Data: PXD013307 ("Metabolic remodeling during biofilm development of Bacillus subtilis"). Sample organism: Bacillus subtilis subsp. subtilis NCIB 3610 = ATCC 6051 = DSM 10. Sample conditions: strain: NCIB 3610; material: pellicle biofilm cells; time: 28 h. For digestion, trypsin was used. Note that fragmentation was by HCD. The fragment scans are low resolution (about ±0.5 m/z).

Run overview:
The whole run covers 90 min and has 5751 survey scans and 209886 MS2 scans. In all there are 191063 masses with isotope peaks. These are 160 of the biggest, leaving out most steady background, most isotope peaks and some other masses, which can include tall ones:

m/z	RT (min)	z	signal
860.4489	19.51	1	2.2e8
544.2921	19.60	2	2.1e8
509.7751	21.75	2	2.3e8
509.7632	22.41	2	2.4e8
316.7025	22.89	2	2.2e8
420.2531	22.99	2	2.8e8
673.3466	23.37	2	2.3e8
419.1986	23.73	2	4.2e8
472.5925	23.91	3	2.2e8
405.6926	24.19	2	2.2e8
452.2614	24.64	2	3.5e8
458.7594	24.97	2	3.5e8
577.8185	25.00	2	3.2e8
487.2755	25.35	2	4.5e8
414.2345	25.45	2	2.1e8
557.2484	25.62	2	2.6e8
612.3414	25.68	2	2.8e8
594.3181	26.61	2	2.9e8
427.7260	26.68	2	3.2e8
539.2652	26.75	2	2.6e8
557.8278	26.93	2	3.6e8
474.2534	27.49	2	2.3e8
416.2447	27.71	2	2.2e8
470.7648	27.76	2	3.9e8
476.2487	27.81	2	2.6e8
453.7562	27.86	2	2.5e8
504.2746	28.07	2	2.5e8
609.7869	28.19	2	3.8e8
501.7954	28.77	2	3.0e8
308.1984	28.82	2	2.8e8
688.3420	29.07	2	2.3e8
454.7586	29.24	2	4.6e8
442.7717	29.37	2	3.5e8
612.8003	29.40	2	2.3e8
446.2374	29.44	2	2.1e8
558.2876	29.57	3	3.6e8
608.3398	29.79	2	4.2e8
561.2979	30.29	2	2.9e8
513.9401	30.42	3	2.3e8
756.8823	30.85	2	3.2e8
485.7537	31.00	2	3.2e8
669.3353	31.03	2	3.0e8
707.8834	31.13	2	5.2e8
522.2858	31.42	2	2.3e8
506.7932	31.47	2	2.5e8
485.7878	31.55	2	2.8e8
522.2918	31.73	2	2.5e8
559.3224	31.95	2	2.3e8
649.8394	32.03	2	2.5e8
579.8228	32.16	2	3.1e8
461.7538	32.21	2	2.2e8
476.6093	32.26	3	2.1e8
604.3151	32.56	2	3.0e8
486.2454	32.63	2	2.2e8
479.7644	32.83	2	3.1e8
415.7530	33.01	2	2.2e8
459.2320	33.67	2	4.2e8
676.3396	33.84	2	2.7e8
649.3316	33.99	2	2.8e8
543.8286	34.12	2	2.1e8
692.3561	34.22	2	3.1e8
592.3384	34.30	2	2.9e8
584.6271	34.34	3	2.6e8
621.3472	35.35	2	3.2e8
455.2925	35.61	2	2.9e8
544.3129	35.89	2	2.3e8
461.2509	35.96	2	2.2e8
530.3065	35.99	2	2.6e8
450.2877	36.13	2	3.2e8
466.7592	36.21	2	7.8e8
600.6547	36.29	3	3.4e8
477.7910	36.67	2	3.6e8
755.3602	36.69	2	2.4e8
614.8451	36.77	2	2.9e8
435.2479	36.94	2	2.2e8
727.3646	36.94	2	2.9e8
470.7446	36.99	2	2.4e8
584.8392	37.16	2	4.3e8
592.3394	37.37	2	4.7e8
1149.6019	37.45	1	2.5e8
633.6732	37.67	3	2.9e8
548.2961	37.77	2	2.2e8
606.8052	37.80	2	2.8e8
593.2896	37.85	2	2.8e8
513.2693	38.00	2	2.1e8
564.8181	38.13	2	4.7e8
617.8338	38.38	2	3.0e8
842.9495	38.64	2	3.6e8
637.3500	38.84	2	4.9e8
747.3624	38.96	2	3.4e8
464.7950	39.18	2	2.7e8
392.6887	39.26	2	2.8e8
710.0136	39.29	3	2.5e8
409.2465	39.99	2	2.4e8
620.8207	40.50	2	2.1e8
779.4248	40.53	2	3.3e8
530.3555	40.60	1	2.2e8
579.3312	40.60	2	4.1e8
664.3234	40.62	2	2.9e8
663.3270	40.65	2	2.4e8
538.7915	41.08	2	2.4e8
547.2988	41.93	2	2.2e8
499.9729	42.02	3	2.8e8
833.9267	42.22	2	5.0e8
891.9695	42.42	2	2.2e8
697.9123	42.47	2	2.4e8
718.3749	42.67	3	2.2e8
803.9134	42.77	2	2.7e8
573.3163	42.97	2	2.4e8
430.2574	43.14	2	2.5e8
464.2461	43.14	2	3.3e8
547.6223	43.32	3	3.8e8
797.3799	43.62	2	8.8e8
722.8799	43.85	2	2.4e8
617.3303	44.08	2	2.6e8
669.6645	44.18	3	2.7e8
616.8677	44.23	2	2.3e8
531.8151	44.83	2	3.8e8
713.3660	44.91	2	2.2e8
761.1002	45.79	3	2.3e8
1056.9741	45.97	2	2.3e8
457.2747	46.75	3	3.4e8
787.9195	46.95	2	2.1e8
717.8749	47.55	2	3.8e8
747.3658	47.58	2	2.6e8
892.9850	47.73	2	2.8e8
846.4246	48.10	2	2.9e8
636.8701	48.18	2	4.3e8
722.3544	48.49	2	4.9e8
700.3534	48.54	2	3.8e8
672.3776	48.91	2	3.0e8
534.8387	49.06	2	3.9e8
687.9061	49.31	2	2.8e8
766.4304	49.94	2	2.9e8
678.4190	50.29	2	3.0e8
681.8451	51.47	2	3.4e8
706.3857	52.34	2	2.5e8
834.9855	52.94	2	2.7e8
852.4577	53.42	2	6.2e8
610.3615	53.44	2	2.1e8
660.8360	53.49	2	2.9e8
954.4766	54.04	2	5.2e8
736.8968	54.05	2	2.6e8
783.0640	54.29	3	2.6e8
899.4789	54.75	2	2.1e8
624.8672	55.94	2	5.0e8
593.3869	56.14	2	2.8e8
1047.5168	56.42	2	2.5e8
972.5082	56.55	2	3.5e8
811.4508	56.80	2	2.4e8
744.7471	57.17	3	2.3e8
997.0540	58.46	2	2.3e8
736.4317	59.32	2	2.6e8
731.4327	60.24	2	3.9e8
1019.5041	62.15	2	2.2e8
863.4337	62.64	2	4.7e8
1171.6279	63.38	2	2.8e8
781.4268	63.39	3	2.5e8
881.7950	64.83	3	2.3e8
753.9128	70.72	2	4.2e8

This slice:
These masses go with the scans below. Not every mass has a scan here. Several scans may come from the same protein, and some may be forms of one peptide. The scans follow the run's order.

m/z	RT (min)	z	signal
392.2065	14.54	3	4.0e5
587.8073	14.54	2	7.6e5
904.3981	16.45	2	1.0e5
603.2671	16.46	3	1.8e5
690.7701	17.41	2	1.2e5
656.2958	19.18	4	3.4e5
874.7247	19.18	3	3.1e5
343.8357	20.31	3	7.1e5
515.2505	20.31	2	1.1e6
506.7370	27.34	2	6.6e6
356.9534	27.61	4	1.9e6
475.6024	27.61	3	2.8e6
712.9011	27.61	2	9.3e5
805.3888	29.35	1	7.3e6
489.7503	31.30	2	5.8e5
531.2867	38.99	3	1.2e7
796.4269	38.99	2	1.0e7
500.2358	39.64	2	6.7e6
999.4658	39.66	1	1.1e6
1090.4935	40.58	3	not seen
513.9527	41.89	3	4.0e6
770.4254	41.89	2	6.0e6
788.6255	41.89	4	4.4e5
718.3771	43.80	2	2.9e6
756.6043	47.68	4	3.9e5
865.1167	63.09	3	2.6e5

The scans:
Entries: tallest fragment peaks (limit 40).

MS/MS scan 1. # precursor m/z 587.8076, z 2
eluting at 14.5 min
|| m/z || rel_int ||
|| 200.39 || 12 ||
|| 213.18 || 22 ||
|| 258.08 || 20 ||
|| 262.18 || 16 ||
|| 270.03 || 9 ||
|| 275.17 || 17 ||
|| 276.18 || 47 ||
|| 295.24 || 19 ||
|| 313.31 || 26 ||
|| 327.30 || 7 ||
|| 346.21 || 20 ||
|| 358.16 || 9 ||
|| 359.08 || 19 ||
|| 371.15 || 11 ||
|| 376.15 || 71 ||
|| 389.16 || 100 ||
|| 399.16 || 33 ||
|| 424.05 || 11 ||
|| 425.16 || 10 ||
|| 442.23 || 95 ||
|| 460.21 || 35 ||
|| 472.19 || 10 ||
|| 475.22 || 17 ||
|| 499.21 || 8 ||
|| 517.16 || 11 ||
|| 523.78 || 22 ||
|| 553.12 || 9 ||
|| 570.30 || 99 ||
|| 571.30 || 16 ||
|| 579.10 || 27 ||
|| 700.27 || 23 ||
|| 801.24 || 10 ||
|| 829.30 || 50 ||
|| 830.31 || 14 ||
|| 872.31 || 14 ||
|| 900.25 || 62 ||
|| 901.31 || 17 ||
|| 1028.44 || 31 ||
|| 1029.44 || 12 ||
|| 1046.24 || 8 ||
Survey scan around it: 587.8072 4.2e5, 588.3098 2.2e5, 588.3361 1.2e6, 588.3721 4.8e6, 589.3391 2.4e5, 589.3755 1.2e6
Possible peptides:
#1 GREEVEEAKK (very strong)
Marked peaks: y_2-NH3 = 258.08; y_2 = 275.17; y_3 = 346.21; b_4 = 472.19; y_4 = 475.22; b_5-H2O = 553.12; b_6 = 700.27; b_7 = 829.30; b_7 13C = 830.31; b_8 = 900.25; b_8 13C = 901.31; b_9 = 1028.44; b_9 13C = 1029.44

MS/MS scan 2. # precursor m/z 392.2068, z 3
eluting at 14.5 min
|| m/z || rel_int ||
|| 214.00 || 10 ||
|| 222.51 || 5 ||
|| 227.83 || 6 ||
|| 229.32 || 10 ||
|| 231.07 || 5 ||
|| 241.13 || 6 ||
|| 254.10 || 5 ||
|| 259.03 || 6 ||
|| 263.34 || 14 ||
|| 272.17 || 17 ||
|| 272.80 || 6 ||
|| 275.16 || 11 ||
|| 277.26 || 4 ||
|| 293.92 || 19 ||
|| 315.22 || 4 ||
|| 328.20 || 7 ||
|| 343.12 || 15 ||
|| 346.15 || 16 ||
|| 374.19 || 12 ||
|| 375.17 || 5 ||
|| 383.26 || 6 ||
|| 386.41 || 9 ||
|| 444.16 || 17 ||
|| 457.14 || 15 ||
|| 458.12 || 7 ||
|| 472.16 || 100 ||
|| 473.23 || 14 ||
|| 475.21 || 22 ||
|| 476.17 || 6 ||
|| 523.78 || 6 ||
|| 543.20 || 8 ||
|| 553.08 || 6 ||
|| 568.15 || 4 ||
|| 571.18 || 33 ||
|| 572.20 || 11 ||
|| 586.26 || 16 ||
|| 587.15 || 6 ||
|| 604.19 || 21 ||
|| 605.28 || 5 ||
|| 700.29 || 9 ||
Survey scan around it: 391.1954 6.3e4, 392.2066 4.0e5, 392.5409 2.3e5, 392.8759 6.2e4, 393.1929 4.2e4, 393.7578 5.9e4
The same neutral mass as scan 1, in a different charge state and at about the same time. Recurring here: that scan's b_4, b_6, y_2, y_3 and y_4.
Possible peptides:
#1 GREEVEEAKK (very strong)
Marked peaks: b_2 = 214.00; y_2 = 275.16; y_3-H2O = 328.20; b_3 = 343.12; y_3 = 346.15; prec-H2O+++ = 386.41; a_4 = 444.16; y_4-H2O = 457.14; b_4 = 472.16; b_4 13C = 473.23; y_4 = 475.21; y_4 13C = 476.17; b_5 = 571.18; b_5 13C = 572.20; y_5-H2O = 586.26; y_5-H2O 13C = 587.15; y_5 = 604.19; y_5 13C = 605.28; b_6 = 700.29

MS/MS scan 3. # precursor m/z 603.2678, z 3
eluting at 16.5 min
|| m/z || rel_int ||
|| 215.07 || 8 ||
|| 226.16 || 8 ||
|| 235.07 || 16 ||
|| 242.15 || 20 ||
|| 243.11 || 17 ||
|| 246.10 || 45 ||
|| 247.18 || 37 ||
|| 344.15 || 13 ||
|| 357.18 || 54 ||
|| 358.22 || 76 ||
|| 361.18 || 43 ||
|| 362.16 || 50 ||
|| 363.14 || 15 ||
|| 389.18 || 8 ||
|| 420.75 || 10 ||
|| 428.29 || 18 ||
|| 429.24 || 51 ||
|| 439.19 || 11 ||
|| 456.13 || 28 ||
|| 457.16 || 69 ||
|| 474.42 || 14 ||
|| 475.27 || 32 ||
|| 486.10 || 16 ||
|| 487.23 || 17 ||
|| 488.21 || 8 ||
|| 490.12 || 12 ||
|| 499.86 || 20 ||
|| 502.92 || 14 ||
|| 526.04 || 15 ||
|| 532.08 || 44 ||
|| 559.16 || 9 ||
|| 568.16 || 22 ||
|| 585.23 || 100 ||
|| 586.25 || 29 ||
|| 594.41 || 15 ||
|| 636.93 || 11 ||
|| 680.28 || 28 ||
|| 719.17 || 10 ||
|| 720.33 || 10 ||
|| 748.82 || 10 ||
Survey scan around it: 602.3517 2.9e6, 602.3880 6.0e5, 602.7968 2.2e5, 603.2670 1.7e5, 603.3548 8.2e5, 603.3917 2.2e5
Possible peptides:
#1 LTPHSSDDDDSSYRGR (strong)
Marked peaks: b_2 or y_2-NH3 = 215.07; y_7++ = 420.75; y_13+++ = 499.86; y_14+++ = 532.08; y_11++ = 636.93; y_12++ = 680.28; y_13++ = 748.82

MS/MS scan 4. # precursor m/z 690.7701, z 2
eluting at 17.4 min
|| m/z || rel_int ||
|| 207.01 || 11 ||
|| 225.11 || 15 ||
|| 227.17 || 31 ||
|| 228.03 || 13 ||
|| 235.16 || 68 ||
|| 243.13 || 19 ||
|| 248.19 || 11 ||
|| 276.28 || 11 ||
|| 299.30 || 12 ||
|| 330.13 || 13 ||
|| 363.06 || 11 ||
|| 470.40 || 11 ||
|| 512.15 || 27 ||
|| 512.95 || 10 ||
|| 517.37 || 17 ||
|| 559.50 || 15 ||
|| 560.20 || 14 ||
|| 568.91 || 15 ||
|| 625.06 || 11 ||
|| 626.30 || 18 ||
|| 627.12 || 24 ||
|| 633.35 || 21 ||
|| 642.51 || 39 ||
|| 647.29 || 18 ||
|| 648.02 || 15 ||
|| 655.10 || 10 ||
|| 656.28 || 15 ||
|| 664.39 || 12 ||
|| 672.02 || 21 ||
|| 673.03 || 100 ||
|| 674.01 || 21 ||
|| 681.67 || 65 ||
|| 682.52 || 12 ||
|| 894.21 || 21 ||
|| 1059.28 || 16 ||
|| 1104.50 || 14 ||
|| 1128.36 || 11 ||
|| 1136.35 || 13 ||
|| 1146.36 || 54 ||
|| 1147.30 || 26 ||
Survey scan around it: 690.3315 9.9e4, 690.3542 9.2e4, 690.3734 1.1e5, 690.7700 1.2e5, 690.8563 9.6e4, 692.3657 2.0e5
Possible peptides:
#1 PHSSDDDDSSYR (strong)
Marked peaks: a_2 = 207.01; b_2 = 235.16; y_4 = 512.15; y_4 13C = 512.95; y_5 = 627.12; y_11-H2O++ = 633.35; y_11++ = 642.51; prec-H2O++ = 681.67; y_9 = 1059.28; y_10-H2O = 1128.36; y_10 = 1146.36; y_10 13C = 1147.30

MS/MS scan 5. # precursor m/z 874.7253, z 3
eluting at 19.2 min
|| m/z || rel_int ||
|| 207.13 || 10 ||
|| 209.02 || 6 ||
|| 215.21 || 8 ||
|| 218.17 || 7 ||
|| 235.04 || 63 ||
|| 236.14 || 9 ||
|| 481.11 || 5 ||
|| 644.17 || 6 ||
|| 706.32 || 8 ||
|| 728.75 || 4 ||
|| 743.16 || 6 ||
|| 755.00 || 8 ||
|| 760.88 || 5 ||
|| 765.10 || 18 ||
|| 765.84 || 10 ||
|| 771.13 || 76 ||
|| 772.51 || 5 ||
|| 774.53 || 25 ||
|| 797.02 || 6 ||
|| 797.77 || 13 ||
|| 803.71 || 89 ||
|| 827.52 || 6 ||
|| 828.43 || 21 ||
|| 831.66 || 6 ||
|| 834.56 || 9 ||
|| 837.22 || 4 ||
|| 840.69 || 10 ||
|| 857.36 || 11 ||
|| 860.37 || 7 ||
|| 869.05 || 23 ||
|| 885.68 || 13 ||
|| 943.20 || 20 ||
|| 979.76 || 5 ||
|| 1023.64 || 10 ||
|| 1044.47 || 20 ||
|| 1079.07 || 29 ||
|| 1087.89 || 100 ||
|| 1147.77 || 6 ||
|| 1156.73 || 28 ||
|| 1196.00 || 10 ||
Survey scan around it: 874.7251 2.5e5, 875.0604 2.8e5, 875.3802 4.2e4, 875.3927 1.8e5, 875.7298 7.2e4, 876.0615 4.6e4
Possible peptides:
#1 LTPHSSDDDDSSYRGREEVEEAK (strong)
Marked peaks: b_2 = 215.21; y_2 = 218.17; y_20-H2O+++ = 765.10; y_21+++ = 803.71; y_22+++ = 837.22; prec-H2O+++ = 869.05; y_15++ = 885.68; y_16++ = 943.20; y_19++ = 1087.89; y_21-NH3++ or y_21-H2O++ = 1196.00

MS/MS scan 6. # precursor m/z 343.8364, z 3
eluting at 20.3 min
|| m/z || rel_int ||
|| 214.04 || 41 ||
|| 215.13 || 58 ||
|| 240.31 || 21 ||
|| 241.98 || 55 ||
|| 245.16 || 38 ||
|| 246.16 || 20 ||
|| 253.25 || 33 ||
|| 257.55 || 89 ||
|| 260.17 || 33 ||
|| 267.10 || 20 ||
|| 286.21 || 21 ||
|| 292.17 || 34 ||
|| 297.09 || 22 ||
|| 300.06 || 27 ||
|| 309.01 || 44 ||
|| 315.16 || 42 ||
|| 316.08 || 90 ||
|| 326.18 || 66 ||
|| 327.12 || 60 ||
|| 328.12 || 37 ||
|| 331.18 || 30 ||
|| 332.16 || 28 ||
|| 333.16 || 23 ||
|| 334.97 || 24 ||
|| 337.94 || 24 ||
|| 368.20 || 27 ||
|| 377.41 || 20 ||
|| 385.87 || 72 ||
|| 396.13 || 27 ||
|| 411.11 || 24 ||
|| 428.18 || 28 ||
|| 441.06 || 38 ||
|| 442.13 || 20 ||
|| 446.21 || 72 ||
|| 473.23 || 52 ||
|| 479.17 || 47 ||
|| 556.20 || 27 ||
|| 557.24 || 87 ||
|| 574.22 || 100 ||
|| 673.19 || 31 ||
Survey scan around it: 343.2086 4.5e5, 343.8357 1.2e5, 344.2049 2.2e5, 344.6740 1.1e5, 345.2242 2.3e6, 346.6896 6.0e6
Possible peptides:
#1 QMPGHFGQK (very strong)
Marked peaks: y_4++ = 240.31; b_2 = 260.17; b_5-H2O++ = 267.10; y_5++ = 309.01; prec-H2O+++ = 337.94; y_7++ = 385.87; b_4-H2O = 396.13; y_4 = 479.17; y_6 = 673.19

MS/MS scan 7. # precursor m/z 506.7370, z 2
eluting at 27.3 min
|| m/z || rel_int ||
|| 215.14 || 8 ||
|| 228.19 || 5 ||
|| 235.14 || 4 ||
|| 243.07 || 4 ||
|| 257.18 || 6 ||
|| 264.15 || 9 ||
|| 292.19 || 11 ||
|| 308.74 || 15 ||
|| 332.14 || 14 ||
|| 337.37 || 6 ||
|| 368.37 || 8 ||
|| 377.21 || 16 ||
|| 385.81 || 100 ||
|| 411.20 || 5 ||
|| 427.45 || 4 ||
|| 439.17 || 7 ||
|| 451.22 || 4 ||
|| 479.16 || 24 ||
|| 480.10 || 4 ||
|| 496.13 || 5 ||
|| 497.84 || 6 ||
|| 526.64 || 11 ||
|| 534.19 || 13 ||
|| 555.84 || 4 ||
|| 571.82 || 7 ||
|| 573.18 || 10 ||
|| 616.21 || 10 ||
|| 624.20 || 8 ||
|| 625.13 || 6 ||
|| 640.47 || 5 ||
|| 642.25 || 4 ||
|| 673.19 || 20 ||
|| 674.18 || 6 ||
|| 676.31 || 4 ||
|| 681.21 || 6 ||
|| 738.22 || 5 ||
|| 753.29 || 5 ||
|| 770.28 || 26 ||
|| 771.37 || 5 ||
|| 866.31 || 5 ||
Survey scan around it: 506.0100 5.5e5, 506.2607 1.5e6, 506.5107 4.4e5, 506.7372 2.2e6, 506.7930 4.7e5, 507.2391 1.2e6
Compared with scan 6, the neutral mass is about 17.03 Da lighter. Recurring here: scan 6's y_4, y_5++, y_6 and y_7++. Shifted by that mass: scan 6's b_2 to 243.07.
Possible peptides:
#1 [Gln->pyro-Glu]-QMPGHFGQK (very strong)
Marked peaks: a_2 = 215.14; b_2 = 243.07; y_5++ = 308.74; y_3 = 332.14; y_7++ = 385.81; y_8++ = 451.22; y_4 = 479.16; y_4 13C = 480.10; b_5 = 534.19; y_5 = 616.21; y_6 = 673.19; y_6 13C = 674.18; b_6 = 681.21; b_7 = 738.22; y_7-NH3 = 753.29; y_7 = 770.28; y_7 13C = 771.37; b_8 = 866.31

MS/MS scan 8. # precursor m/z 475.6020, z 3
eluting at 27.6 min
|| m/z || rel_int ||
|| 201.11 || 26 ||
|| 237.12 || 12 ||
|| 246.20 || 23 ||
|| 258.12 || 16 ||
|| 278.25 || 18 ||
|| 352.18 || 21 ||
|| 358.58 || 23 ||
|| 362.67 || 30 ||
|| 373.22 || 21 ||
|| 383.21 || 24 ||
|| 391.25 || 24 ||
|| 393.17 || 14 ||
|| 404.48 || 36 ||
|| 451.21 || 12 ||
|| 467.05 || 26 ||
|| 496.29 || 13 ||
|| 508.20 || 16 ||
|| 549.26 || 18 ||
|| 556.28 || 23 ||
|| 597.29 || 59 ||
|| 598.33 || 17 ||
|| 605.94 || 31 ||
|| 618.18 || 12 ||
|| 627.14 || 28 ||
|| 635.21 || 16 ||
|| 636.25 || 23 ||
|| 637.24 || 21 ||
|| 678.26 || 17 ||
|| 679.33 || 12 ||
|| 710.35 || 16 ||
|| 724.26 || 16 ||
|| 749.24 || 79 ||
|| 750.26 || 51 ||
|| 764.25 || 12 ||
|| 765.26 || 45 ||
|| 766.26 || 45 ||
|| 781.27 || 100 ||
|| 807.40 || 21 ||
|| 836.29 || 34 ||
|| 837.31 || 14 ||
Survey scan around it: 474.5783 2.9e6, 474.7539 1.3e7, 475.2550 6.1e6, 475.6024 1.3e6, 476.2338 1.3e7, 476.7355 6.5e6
Possible peptides:
#1 MKQETPITLHVK (very strong)
Marked peaks: y_2 = 246.20; b_6++ = 358.58; y_3 = 383.21; y_7++ = 404.48; y_4 = 496.29; y_5 = 597.29; y_5 13C = 598.33; b_5 = 618.18; y_6 = 710.35; y_7 = 807.40

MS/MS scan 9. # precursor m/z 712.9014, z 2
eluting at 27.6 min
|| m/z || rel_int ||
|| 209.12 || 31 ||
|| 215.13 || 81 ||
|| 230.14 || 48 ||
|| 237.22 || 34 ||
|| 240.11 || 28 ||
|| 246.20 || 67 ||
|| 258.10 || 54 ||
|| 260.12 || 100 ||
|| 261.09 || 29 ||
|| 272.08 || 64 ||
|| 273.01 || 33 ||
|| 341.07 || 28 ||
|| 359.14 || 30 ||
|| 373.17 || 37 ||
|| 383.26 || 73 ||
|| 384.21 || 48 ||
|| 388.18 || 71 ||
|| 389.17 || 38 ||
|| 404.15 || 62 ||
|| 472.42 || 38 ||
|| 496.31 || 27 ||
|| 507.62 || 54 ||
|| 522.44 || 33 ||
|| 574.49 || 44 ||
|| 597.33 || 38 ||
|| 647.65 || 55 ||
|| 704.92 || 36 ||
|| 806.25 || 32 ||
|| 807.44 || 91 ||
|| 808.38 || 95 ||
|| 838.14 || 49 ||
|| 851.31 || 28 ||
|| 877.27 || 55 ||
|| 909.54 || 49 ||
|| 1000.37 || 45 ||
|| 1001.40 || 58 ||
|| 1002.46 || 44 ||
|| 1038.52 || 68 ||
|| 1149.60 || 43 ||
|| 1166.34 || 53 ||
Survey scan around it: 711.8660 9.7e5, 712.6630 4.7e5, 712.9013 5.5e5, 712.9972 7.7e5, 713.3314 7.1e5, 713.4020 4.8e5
The same neutral mass as scan 8, in a different charge state and at about the same time. Shared peaks include that scan's y_2, y_3, y_4, y_5, y_7 and y_7++.
Possible peptides:
#1 MKQETPITLHVK (very strong)
Marked peaks: y_2 = 246.20; b_2 = 260.12; y_3 = 383.26; b_3 = 388.18; y_7++ = 404.15; y_4 = 496.31; y_5 = 597.33; y_11++ = 647.65; y_7 = 807.44

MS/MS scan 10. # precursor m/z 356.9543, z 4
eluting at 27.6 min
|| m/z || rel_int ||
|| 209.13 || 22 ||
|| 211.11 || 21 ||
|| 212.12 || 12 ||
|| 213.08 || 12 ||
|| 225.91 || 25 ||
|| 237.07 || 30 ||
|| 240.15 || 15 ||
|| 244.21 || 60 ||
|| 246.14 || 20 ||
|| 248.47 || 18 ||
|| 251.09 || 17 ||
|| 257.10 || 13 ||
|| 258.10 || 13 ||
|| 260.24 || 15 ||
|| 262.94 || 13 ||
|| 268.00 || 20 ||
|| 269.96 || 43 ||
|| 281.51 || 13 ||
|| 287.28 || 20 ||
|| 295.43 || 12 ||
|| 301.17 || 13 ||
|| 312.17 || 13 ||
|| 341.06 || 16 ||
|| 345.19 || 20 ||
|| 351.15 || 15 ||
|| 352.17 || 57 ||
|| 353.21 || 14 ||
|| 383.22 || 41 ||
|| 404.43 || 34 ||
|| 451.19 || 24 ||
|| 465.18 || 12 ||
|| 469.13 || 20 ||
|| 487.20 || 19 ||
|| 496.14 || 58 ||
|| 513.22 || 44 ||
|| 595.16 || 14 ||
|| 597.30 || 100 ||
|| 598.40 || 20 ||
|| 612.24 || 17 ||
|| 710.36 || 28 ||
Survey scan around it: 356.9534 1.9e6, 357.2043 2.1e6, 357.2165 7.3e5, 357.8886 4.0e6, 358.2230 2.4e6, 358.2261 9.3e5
Same neutral mass as scan 9, in a different charge state and at about the same time. Recurring here: scan 9's y_2, y_3, y_4, y_5 and y_7++.
Possible peptides:
#1 MKQETPITLHVK (very strong)
Marked peaks: y_2 = 246.14; y_7+++ = 269.96; y_3 = 383.22; y_7++ = 404.43; b_8++ = 465.18; y_4 = 496.14; y_5 = 597.30; y_5 13C = 598.40; y_6 = 710.36

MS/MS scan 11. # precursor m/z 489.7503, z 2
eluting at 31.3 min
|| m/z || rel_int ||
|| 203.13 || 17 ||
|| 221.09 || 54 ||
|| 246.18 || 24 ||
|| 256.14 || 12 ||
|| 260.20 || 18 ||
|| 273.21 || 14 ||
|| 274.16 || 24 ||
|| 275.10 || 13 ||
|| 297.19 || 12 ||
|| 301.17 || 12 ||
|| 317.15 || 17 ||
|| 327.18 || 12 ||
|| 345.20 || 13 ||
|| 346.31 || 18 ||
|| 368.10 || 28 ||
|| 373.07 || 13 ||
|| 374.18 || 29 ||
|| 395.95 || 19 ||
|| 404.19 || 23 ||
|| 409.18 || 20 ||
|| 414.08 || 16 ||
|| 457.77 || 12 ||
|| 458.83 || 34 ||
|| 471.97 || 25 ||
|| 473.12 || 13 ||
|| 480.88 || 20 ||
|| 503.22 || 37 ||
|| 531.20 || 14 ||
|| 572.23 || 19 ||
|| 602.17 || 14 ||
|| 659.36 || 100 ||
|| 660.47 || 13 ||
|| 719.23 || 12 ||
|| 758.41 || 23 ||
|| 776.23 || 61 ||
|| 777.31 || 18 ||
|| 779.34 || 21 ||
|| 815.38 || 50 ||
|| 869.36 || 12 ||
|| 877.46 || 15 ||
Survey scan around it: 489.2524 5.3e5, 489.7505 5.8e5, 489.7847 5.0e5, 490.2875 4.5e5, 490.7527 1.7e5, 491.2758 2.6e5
Possible peptides:
#1 TTGFYYVK (very strong)
Marked peaks: b_2 = 203.13; y_2 = 246.18; b_3 = 260.20; y_3 = 409.18; prec-H2O++ = 480.88; y_4 = 572.23; y_5 = 719.23; y_6 = 776.23; y_6 13C = 777.31; y_7 = 877.46

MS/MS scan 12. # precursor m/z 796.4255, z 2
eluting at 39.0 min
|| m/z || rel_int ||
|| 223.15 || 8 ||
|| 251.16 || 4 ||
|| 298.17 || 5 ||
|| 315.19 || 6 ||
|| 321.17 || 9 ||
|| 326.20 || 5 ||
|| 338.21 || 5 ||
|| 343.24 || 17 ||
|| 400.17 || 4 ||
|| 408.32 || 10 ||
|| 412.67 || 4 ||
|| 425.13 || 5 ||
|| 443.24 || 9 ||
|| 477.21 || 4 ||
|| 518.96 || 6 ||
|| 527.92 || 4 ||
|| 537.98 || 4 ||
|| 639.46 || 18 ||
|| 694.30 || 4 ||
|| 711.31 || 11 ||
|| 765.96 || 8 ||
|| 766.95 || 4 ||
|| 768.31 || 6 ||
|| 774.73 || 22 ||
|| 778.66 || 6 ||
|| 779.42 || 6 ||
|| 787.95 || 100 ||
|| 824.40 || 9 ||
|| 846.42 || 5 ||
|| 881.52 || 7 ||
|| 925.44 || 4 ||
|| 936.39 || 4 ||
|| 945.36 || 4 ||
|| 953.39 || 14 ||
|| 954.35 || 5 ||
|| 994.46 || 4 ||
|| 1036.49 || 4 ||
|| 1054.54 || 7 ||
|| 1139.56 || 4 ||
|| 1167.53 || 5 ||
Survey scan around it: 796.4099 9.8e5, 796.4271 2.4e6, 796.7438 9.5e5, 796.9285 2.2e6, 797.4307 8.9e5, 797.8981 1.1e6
Possible peptides:
#1 RGEGPTLIETISYR (very strong)
Marked peaks: a_3 = 315.19; y_2-NH3 = 321.17; b_3-NH3 = 326.20; y_2 = 338.21; b_3 = 343.24; b_4 = 400.17; y_3-NH3 = 408.32; y_3 = 425.13; y_5 = 639.46; b_7-NH3 = 694.30; b_7 = 711.31; y_6 = 768.31; b_8 = 824.40; y_7 = 881.52; a_9 = 925.44; b_9-NH3 = 936.39; b_9 = 953.39; b_9 13C = 954.35; y_8 = 994.46; b_10-H2O = 1036.49; b_10 = 1054.54; a_11 = 1139.56; b_11 = 1167.53

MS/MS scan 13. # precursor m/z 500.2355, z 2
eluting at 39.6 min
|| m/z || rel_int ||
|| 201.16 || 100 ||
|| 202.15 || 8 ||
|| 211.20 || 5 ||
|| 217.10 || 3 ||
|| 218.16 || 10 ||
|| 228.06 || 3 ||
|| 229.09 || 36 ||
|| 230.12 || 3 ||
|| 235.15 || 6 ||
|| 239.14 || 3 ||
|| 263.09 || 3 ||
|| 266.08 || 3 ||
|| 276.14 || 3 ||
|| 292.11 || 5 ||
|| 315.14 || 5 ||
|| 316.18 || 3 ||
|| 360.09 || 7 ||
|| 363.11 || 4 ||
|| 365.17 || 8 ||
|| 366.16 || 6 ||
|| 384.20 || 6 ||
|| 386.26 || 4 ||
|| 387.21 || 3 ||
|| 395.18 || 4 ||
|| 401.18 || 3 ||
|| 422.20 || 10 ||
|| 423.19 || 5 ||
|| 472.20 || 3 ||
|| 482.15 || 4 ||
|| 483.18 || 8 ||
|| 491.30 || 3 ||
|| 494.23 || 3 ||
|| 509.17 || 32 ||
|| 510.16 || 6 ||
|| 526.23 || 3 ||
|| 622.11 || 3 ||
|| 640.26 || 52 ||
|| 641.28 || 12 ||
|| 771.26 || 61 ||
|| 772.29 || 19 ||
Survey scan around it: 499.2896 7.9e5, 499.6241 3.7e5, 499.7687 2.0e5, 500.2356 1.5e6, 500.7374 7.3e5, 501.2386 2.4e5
Possible peptides:
#1 DLMMSGFAK (very strong)
Marked peaks: a_2 = 201.16; b_2-H2O = 211.20; y_2 = 218.16; b_2 = 229.09; b_3 = 360.09; y_3 = 365.17; y_4 = 422.20; y_5 = 509.17; y_5 13C = 510.16; y_6 = 640.26; y_6 13C = 641.28; y_7 = 771.26; y_7 13C = 772.29

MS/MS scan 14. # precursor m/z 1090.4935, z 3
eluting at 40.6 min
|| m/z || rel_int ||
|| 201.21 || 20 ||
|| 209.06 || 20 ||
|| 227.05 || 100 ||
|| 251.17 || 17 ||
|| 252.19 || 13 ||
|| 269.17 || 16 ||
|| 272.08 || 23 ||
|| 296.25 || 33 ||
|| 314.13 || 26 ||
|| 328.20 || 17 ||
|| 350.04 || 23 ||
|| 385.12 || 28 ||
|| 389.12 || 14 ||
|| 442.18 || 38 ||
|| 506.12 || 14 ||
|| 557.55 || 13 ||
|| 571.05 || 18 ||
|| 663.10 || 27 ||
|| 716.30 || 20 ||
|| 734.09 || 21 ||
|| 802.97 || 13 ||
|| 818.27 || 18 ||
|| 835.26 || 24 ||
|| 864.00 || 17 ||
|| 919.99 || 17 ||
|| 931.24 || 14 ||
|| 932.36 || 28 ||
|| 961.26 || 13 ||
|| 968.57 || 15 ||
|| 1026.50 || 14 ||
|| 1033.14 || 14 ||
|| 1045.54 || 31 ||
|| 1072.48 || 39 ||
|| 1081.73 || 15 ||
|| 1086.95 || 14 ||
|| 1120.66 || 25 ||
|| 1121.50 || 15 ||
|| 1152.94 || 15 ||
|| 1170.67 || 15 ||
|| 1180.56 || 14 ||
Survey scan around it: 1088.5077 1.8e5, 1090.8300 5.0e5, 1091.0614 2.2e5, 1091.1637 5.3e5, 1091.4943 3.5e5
Possible peptides:
#1 ISIAYDMHVGDEQEHLHNMTITYEGGTHA (very strong)
Marked peaks: y_2-H2O = 209.06; y_2 = 227.05; b_3 = 314.13; y_3 = 328.20; y_4 or b_4 = 385.12; y_5 = 442.18; y_6 = 571.05; y_13++ or y_7-H2O = 716.30; y_7 = 734.09; y_8 = 835.26; b_16++ = 919.99; b_8 = 931.24; b_18++ = 1045.54; y_20++ = 1120.66; b_20-NH3++ or b_20-H2O++ = 1152.94; y_11 = 1180.56

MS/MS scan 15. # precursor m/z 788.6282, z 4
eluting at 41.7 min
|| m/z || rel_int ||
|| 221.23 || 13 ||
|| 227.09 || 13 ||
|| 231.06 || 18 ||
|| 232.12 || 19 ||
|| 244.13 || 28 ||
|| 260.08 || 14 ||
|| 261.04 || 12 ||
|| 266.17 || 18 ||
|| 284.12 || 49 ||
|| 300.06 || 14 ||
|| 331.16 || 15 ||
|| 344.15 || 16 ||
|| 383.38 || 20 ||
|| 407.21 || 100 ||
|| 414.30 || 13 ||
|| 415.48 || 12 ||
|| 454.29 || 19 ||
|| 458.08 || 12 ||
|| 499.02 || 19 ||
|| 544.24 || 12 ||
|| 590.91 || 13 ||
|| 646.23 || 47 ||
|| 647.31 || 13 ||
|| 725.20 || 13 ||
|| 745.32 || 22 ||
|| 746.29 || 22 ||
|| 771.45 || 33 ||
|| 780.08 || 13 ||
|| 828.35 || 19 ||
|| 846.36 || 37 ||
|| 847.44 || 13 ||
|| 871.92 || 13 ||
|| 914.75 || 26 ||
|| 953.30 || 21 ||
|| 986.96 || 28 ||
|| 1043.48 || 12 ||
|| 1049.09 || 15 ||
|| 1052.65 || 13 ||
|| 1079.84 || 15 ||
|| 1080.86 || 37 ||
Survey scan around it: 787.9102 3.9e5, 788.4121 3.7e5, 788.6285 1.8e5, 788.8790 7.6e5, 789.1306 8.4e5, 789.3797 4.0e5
Possible peptides:
#1 KDIAAFVTFGEGSSNQGDFHEGANFAAVHK (strong)
Marked peaks: b_2-NH3 = 227.09; b_2 = 244.13; y_2-H2O = 266.17; y_2 = 284.12; y_3 = 383.38; y_4 = 454.29; b_6 = 646.23; b_6 13C = 647.31; b_7 = 745.32; b_8-H2O = 828.35; b_8 = 846.36; b_8 13C = 847.44; y_10 = 1043.48; y_21++ = 1079.84

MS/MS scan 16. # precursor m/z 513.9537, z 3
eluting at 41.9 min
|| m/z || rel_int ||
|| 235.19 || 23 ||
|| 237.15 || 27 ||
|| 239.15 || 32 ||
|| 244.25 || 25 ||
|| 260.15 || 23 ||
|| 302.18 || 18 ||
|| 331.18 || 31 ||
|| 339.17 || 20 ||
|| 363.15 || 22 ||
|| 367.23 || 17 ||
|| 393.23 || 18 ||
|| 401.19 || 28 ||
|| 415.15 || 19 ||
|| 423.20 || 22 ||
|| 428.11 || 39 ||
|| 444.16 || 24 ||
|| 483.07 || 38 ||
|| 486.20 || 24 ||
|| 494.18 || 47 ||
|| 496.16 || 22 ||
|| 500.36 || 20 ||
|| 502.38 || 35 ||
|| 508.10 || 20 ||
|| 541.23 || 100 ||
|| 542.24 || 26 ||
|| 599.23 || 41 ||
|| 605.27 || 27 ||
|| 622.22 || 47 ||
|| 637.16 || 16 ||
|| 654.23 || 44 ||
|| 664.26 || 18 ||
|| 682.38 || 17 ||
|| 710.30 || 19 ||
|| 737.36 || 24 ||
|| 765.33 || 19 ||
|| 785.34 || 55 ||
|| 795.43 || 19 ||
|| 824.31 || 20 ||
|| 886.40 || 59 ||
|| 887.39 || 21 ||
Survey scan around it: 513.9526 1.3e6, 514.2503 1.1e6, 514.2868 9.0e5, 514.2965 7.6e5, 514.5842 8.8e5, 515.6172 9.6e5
Possible peptides:
#1 KSDPLLTYQAYLK (very strong)
Marked peaks: y_2 = 260.15; b_3 = 331.18; y_6++ = 393.23; y_3 = 423.20; b_4 = 428.11; y_7++ = 444.16; y_4 = 494.18; y_8++ = 500.36; prec-H2O+++ = 508.10; b_5 = 541.23; b_5 13C = 542.24; y_10++ or y_5-NH3 = 605.27; y_5 = 622.22; b_6 = 654.23; b_7-H2O = 737.36; y_6 = 785.34; y_7 = 886.40; y_7 13C = 887.39

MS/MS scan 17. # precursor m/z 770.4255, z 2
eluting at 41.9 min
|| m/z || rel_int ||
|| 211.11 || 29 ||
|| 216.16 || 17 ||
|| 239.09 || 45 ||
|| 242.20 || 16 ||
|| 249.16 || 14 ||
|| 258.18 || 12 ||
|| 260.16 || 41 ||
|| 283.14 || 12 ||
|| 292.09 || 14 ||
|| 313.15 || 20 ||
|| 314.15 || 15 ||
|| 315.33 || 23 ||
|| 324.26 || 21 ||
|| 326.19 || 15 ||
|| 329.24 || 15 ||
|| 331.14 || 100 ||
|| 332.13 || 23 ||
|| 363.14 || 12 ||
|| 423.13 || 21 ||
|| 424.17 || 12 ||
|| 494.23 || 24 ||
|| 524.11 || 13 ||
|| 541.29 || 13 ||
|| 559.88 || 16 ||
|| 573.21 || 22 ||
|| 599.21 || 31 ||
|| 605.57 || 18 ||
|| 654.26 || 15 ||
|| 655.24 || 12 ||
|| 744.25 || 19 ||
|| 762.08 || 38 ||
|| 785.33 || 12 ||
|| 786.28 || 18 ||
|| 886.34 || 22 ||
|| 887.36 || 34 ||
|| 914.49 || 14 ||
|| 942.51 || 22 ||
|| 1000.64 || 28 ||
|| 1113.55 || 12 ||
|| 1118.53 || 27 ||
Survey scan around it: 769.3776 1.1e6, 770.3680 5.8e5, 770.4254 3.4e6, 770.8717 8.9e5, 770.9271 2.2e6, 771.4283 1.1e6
The same neutral mass as scan 16, in a different charge state and at about the same time. Shared peaks include scan 16's b_3, b_5, b_6, y_2, y_3, y_4, y_6 and y_7.
Possible peptides:
#1 KSDPLLTYQAYLK (very strong)
Marked peaks: b_2 = 216.16; y_2-H2O = 242.20; y_2 = 260.16; b_3-H2O = 313.15; b_3 = 331.14; y_3 = 423.13; y_4 = 494.23; b_5 = 541.29; y_10++ = 605.57; b_6 = 654.26; y_6 = 785.33; y_7 = 886.34

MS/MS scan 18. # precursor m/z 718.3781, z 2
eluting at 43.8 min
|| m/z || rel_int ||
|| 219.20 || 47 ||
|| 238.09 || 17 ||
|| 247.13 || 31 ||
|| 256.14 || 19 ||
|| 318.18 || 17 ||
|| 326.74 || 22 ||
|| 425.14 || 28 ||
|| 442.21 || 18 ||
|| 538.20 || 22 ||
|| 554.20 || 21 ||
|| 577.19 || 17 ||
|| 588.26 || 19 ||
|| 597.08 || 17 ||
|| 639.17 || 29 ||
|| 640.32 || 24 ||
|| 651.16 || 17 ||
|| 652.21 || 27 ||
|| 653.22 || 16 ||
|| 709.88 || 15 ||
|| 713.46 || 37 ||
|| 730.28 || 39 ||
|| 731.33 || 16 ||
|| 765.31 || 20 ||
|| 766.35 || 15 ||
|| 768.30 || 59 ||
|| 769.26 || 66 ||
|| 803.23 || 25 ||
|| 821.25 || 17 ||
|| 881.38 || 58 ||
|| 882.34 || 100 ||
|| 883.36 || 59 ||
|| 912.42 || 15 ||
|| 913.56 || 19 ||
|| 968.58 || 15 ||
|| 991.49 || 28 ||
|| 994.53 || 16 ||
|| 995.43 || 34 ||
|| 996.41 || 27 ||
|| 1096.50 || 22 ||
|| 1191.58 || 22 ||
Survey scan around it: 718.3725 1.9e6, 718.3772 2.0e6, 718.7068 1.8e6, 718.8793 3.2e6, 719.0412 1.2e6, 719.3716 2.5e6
Against scan 12, the neutral mass is about 156.09 Da lighter. Shared peaks include that scan's y_3, y_5, y_6, y_7 and y_8.
Possible peptides:
#1 GEGPTLIETISYR (very strong)
Marked peaks: y_3 = 425.14; b_5 = 442.21; y_4 = 538.20; y_10++ = 597.08; y_5 = 639.17; y_6 = 768.30; y_7 = 881.38; y_8 = 994.53

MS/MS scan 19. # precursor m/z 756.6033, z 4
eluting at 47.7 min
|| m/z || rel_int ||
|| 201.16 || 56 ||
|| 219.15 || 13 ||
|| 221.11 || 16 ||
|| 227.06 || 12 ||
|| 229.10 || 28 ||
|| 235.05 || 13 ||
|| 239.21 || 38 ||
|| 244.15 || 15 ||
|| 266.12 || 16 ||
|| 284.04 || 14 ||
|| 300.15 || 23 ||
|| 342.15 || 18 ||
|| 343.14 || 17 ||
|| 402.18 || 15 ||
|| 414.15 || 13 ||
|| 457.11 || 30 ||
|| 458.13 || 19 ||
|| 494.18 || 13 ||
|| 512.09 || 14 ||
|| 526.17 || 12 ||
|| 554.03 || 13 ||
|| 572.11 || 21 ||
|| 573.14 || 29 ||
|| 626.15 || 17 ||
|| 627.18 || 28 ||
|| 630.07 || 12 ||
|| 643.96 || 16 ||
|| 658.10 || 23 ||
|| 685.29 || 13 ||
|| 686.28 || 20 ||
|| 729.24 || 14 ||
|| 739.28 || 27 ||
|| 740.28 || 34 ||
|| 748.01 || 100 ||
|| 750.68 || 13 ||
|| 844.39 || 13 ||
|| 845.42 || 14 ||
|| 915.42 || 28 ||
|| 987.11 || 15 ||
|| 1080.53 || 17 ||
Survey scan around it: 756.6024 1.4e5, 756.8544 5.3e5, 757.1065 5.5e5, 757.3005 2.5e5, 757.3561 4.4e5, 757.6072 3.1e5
Possible peptides:
#1 DIAAFVTFGEGSSNQGDFHEGANFAAVHK (strong)
Marked peaks: a_2 = 201.16; b_2 = 229.10; y_2-H2O = 266.12; y_2 = 284.04; b_3 = 300.15; y_14++ = 750.68; y_17++ = 915.42; y_19++ = 987.11

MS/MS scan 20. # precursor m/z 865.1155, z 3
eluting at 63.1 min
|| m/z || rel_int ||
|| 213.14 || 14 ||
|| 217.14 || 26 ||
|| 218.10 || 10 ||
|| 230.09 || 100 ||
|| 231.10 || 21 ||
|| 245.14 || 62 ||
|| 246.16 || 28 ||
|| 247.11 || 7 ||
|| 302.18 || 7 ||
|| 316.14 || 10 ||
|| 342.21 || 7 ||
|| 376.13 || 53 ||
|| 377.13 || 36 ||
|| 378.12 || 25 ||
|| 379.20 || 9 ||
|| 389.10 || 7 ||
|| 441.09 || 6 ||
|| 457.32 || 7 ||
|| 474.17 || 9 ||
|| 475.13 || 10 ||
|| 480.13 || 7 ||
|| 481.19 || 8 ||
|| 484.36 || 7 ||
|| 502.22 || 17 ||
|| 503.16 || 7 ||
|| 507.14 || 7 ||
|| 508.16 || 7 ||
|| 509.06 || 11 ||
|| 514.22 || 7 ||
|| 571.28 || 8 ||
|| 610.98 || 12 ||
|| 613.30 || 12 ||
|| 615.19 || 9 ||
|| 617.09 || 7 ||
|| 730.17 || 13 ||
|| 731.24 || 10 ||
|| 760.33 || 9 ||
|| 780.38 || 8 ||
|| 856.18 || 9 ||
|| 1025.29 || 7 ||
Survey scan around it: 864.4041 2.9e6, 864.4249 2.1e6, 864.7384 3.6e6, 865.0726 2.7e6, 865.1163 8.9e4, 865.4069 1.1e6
Possible peptides: unknown

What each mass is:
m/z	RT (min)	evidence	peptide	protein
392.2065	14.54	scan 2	GREEVEEAKK	bfmBAA
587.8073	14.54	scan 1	GREEVEEAKK	bfmBAA
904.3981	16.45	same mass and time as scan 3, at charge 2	LTPHSSDDDDSSYRGR	bfmBAA
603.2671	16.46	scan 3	LTPHSSDDDDSSYRGR	bfmBAA
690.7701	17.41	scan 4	PHSSDDDDSSYR	bfmBAA
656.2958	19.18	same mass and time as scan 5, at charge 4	LTPHSSDDDDSSYRGREEVEEAK	bfmBAA
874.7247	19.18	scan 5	LTPHSSDDDDSSYRGREEVEEAK	bfmBAA
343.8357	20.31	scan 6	QMPGHFGQK	bfmBAA
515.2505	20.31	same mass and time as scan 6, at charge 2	QMPGHFGQK	bfmBAA
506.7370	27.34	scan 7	[Gln->pyro-Glu]-QMPGHFGQK	bfmBAA
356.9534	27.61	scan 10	MKQETPITLHVK	ywiB
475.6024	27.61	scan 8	MKQETPITLHVK	ywiB
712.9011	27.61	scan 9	MKQETPITLHVK	ywiB
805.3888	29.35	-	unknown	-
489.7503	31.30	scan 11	TTGFYYVK	ywiB
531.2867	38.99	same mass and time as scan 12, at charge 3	RGEGPTLIETISYR	bfmBAA
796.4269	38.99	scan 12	RGEGPTLIETISYR	bfmBAA
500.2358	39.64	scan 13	DLMMSGFAK	bfmBAA
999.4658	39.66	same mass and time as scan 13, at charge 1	DLMMSGFAK	bfmBAA
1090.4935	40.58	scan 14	ISIAYDMHVGDEQEHLHNMTITYEGGTHA	ywiB
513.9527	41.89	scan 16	KSDPLLTYQAYLK	bfmBAA
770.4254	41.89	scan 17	KSDPLLTYQAYLK	bfmBAA
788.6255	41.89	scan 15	KDIAAFVTFGEGSSNQGDFHEGANFAAVHK	bfmBAA
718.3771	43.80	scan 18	GEGPTLIETISYR	bfmBAA
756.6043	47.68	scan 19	DIAAFVTFGEGSSNQGDFHEGANFAAVHK	bfmBAA
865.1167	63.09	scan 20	unknown	-

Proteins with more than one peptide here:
- Scans 1, 2, 3, 4, 5, 6, 7, 12, 13, 15, 16, 17, 18 and 19: 11 peptides of 2-oxoisovalerate dehydrogenase subunit alpha (bfmBAA, P37940). These scans cover residues 88-96, 106-114, 144-173 and 235-284 of its 330 residues.
- Scans 8, 9, 10, 11 and 14: 3 peptides of Uncharacterized beta-barrel protein YwiB (ywiB, O07624). These scans cover residues 1-12, 28-35 and 114-142 of its 142 residues.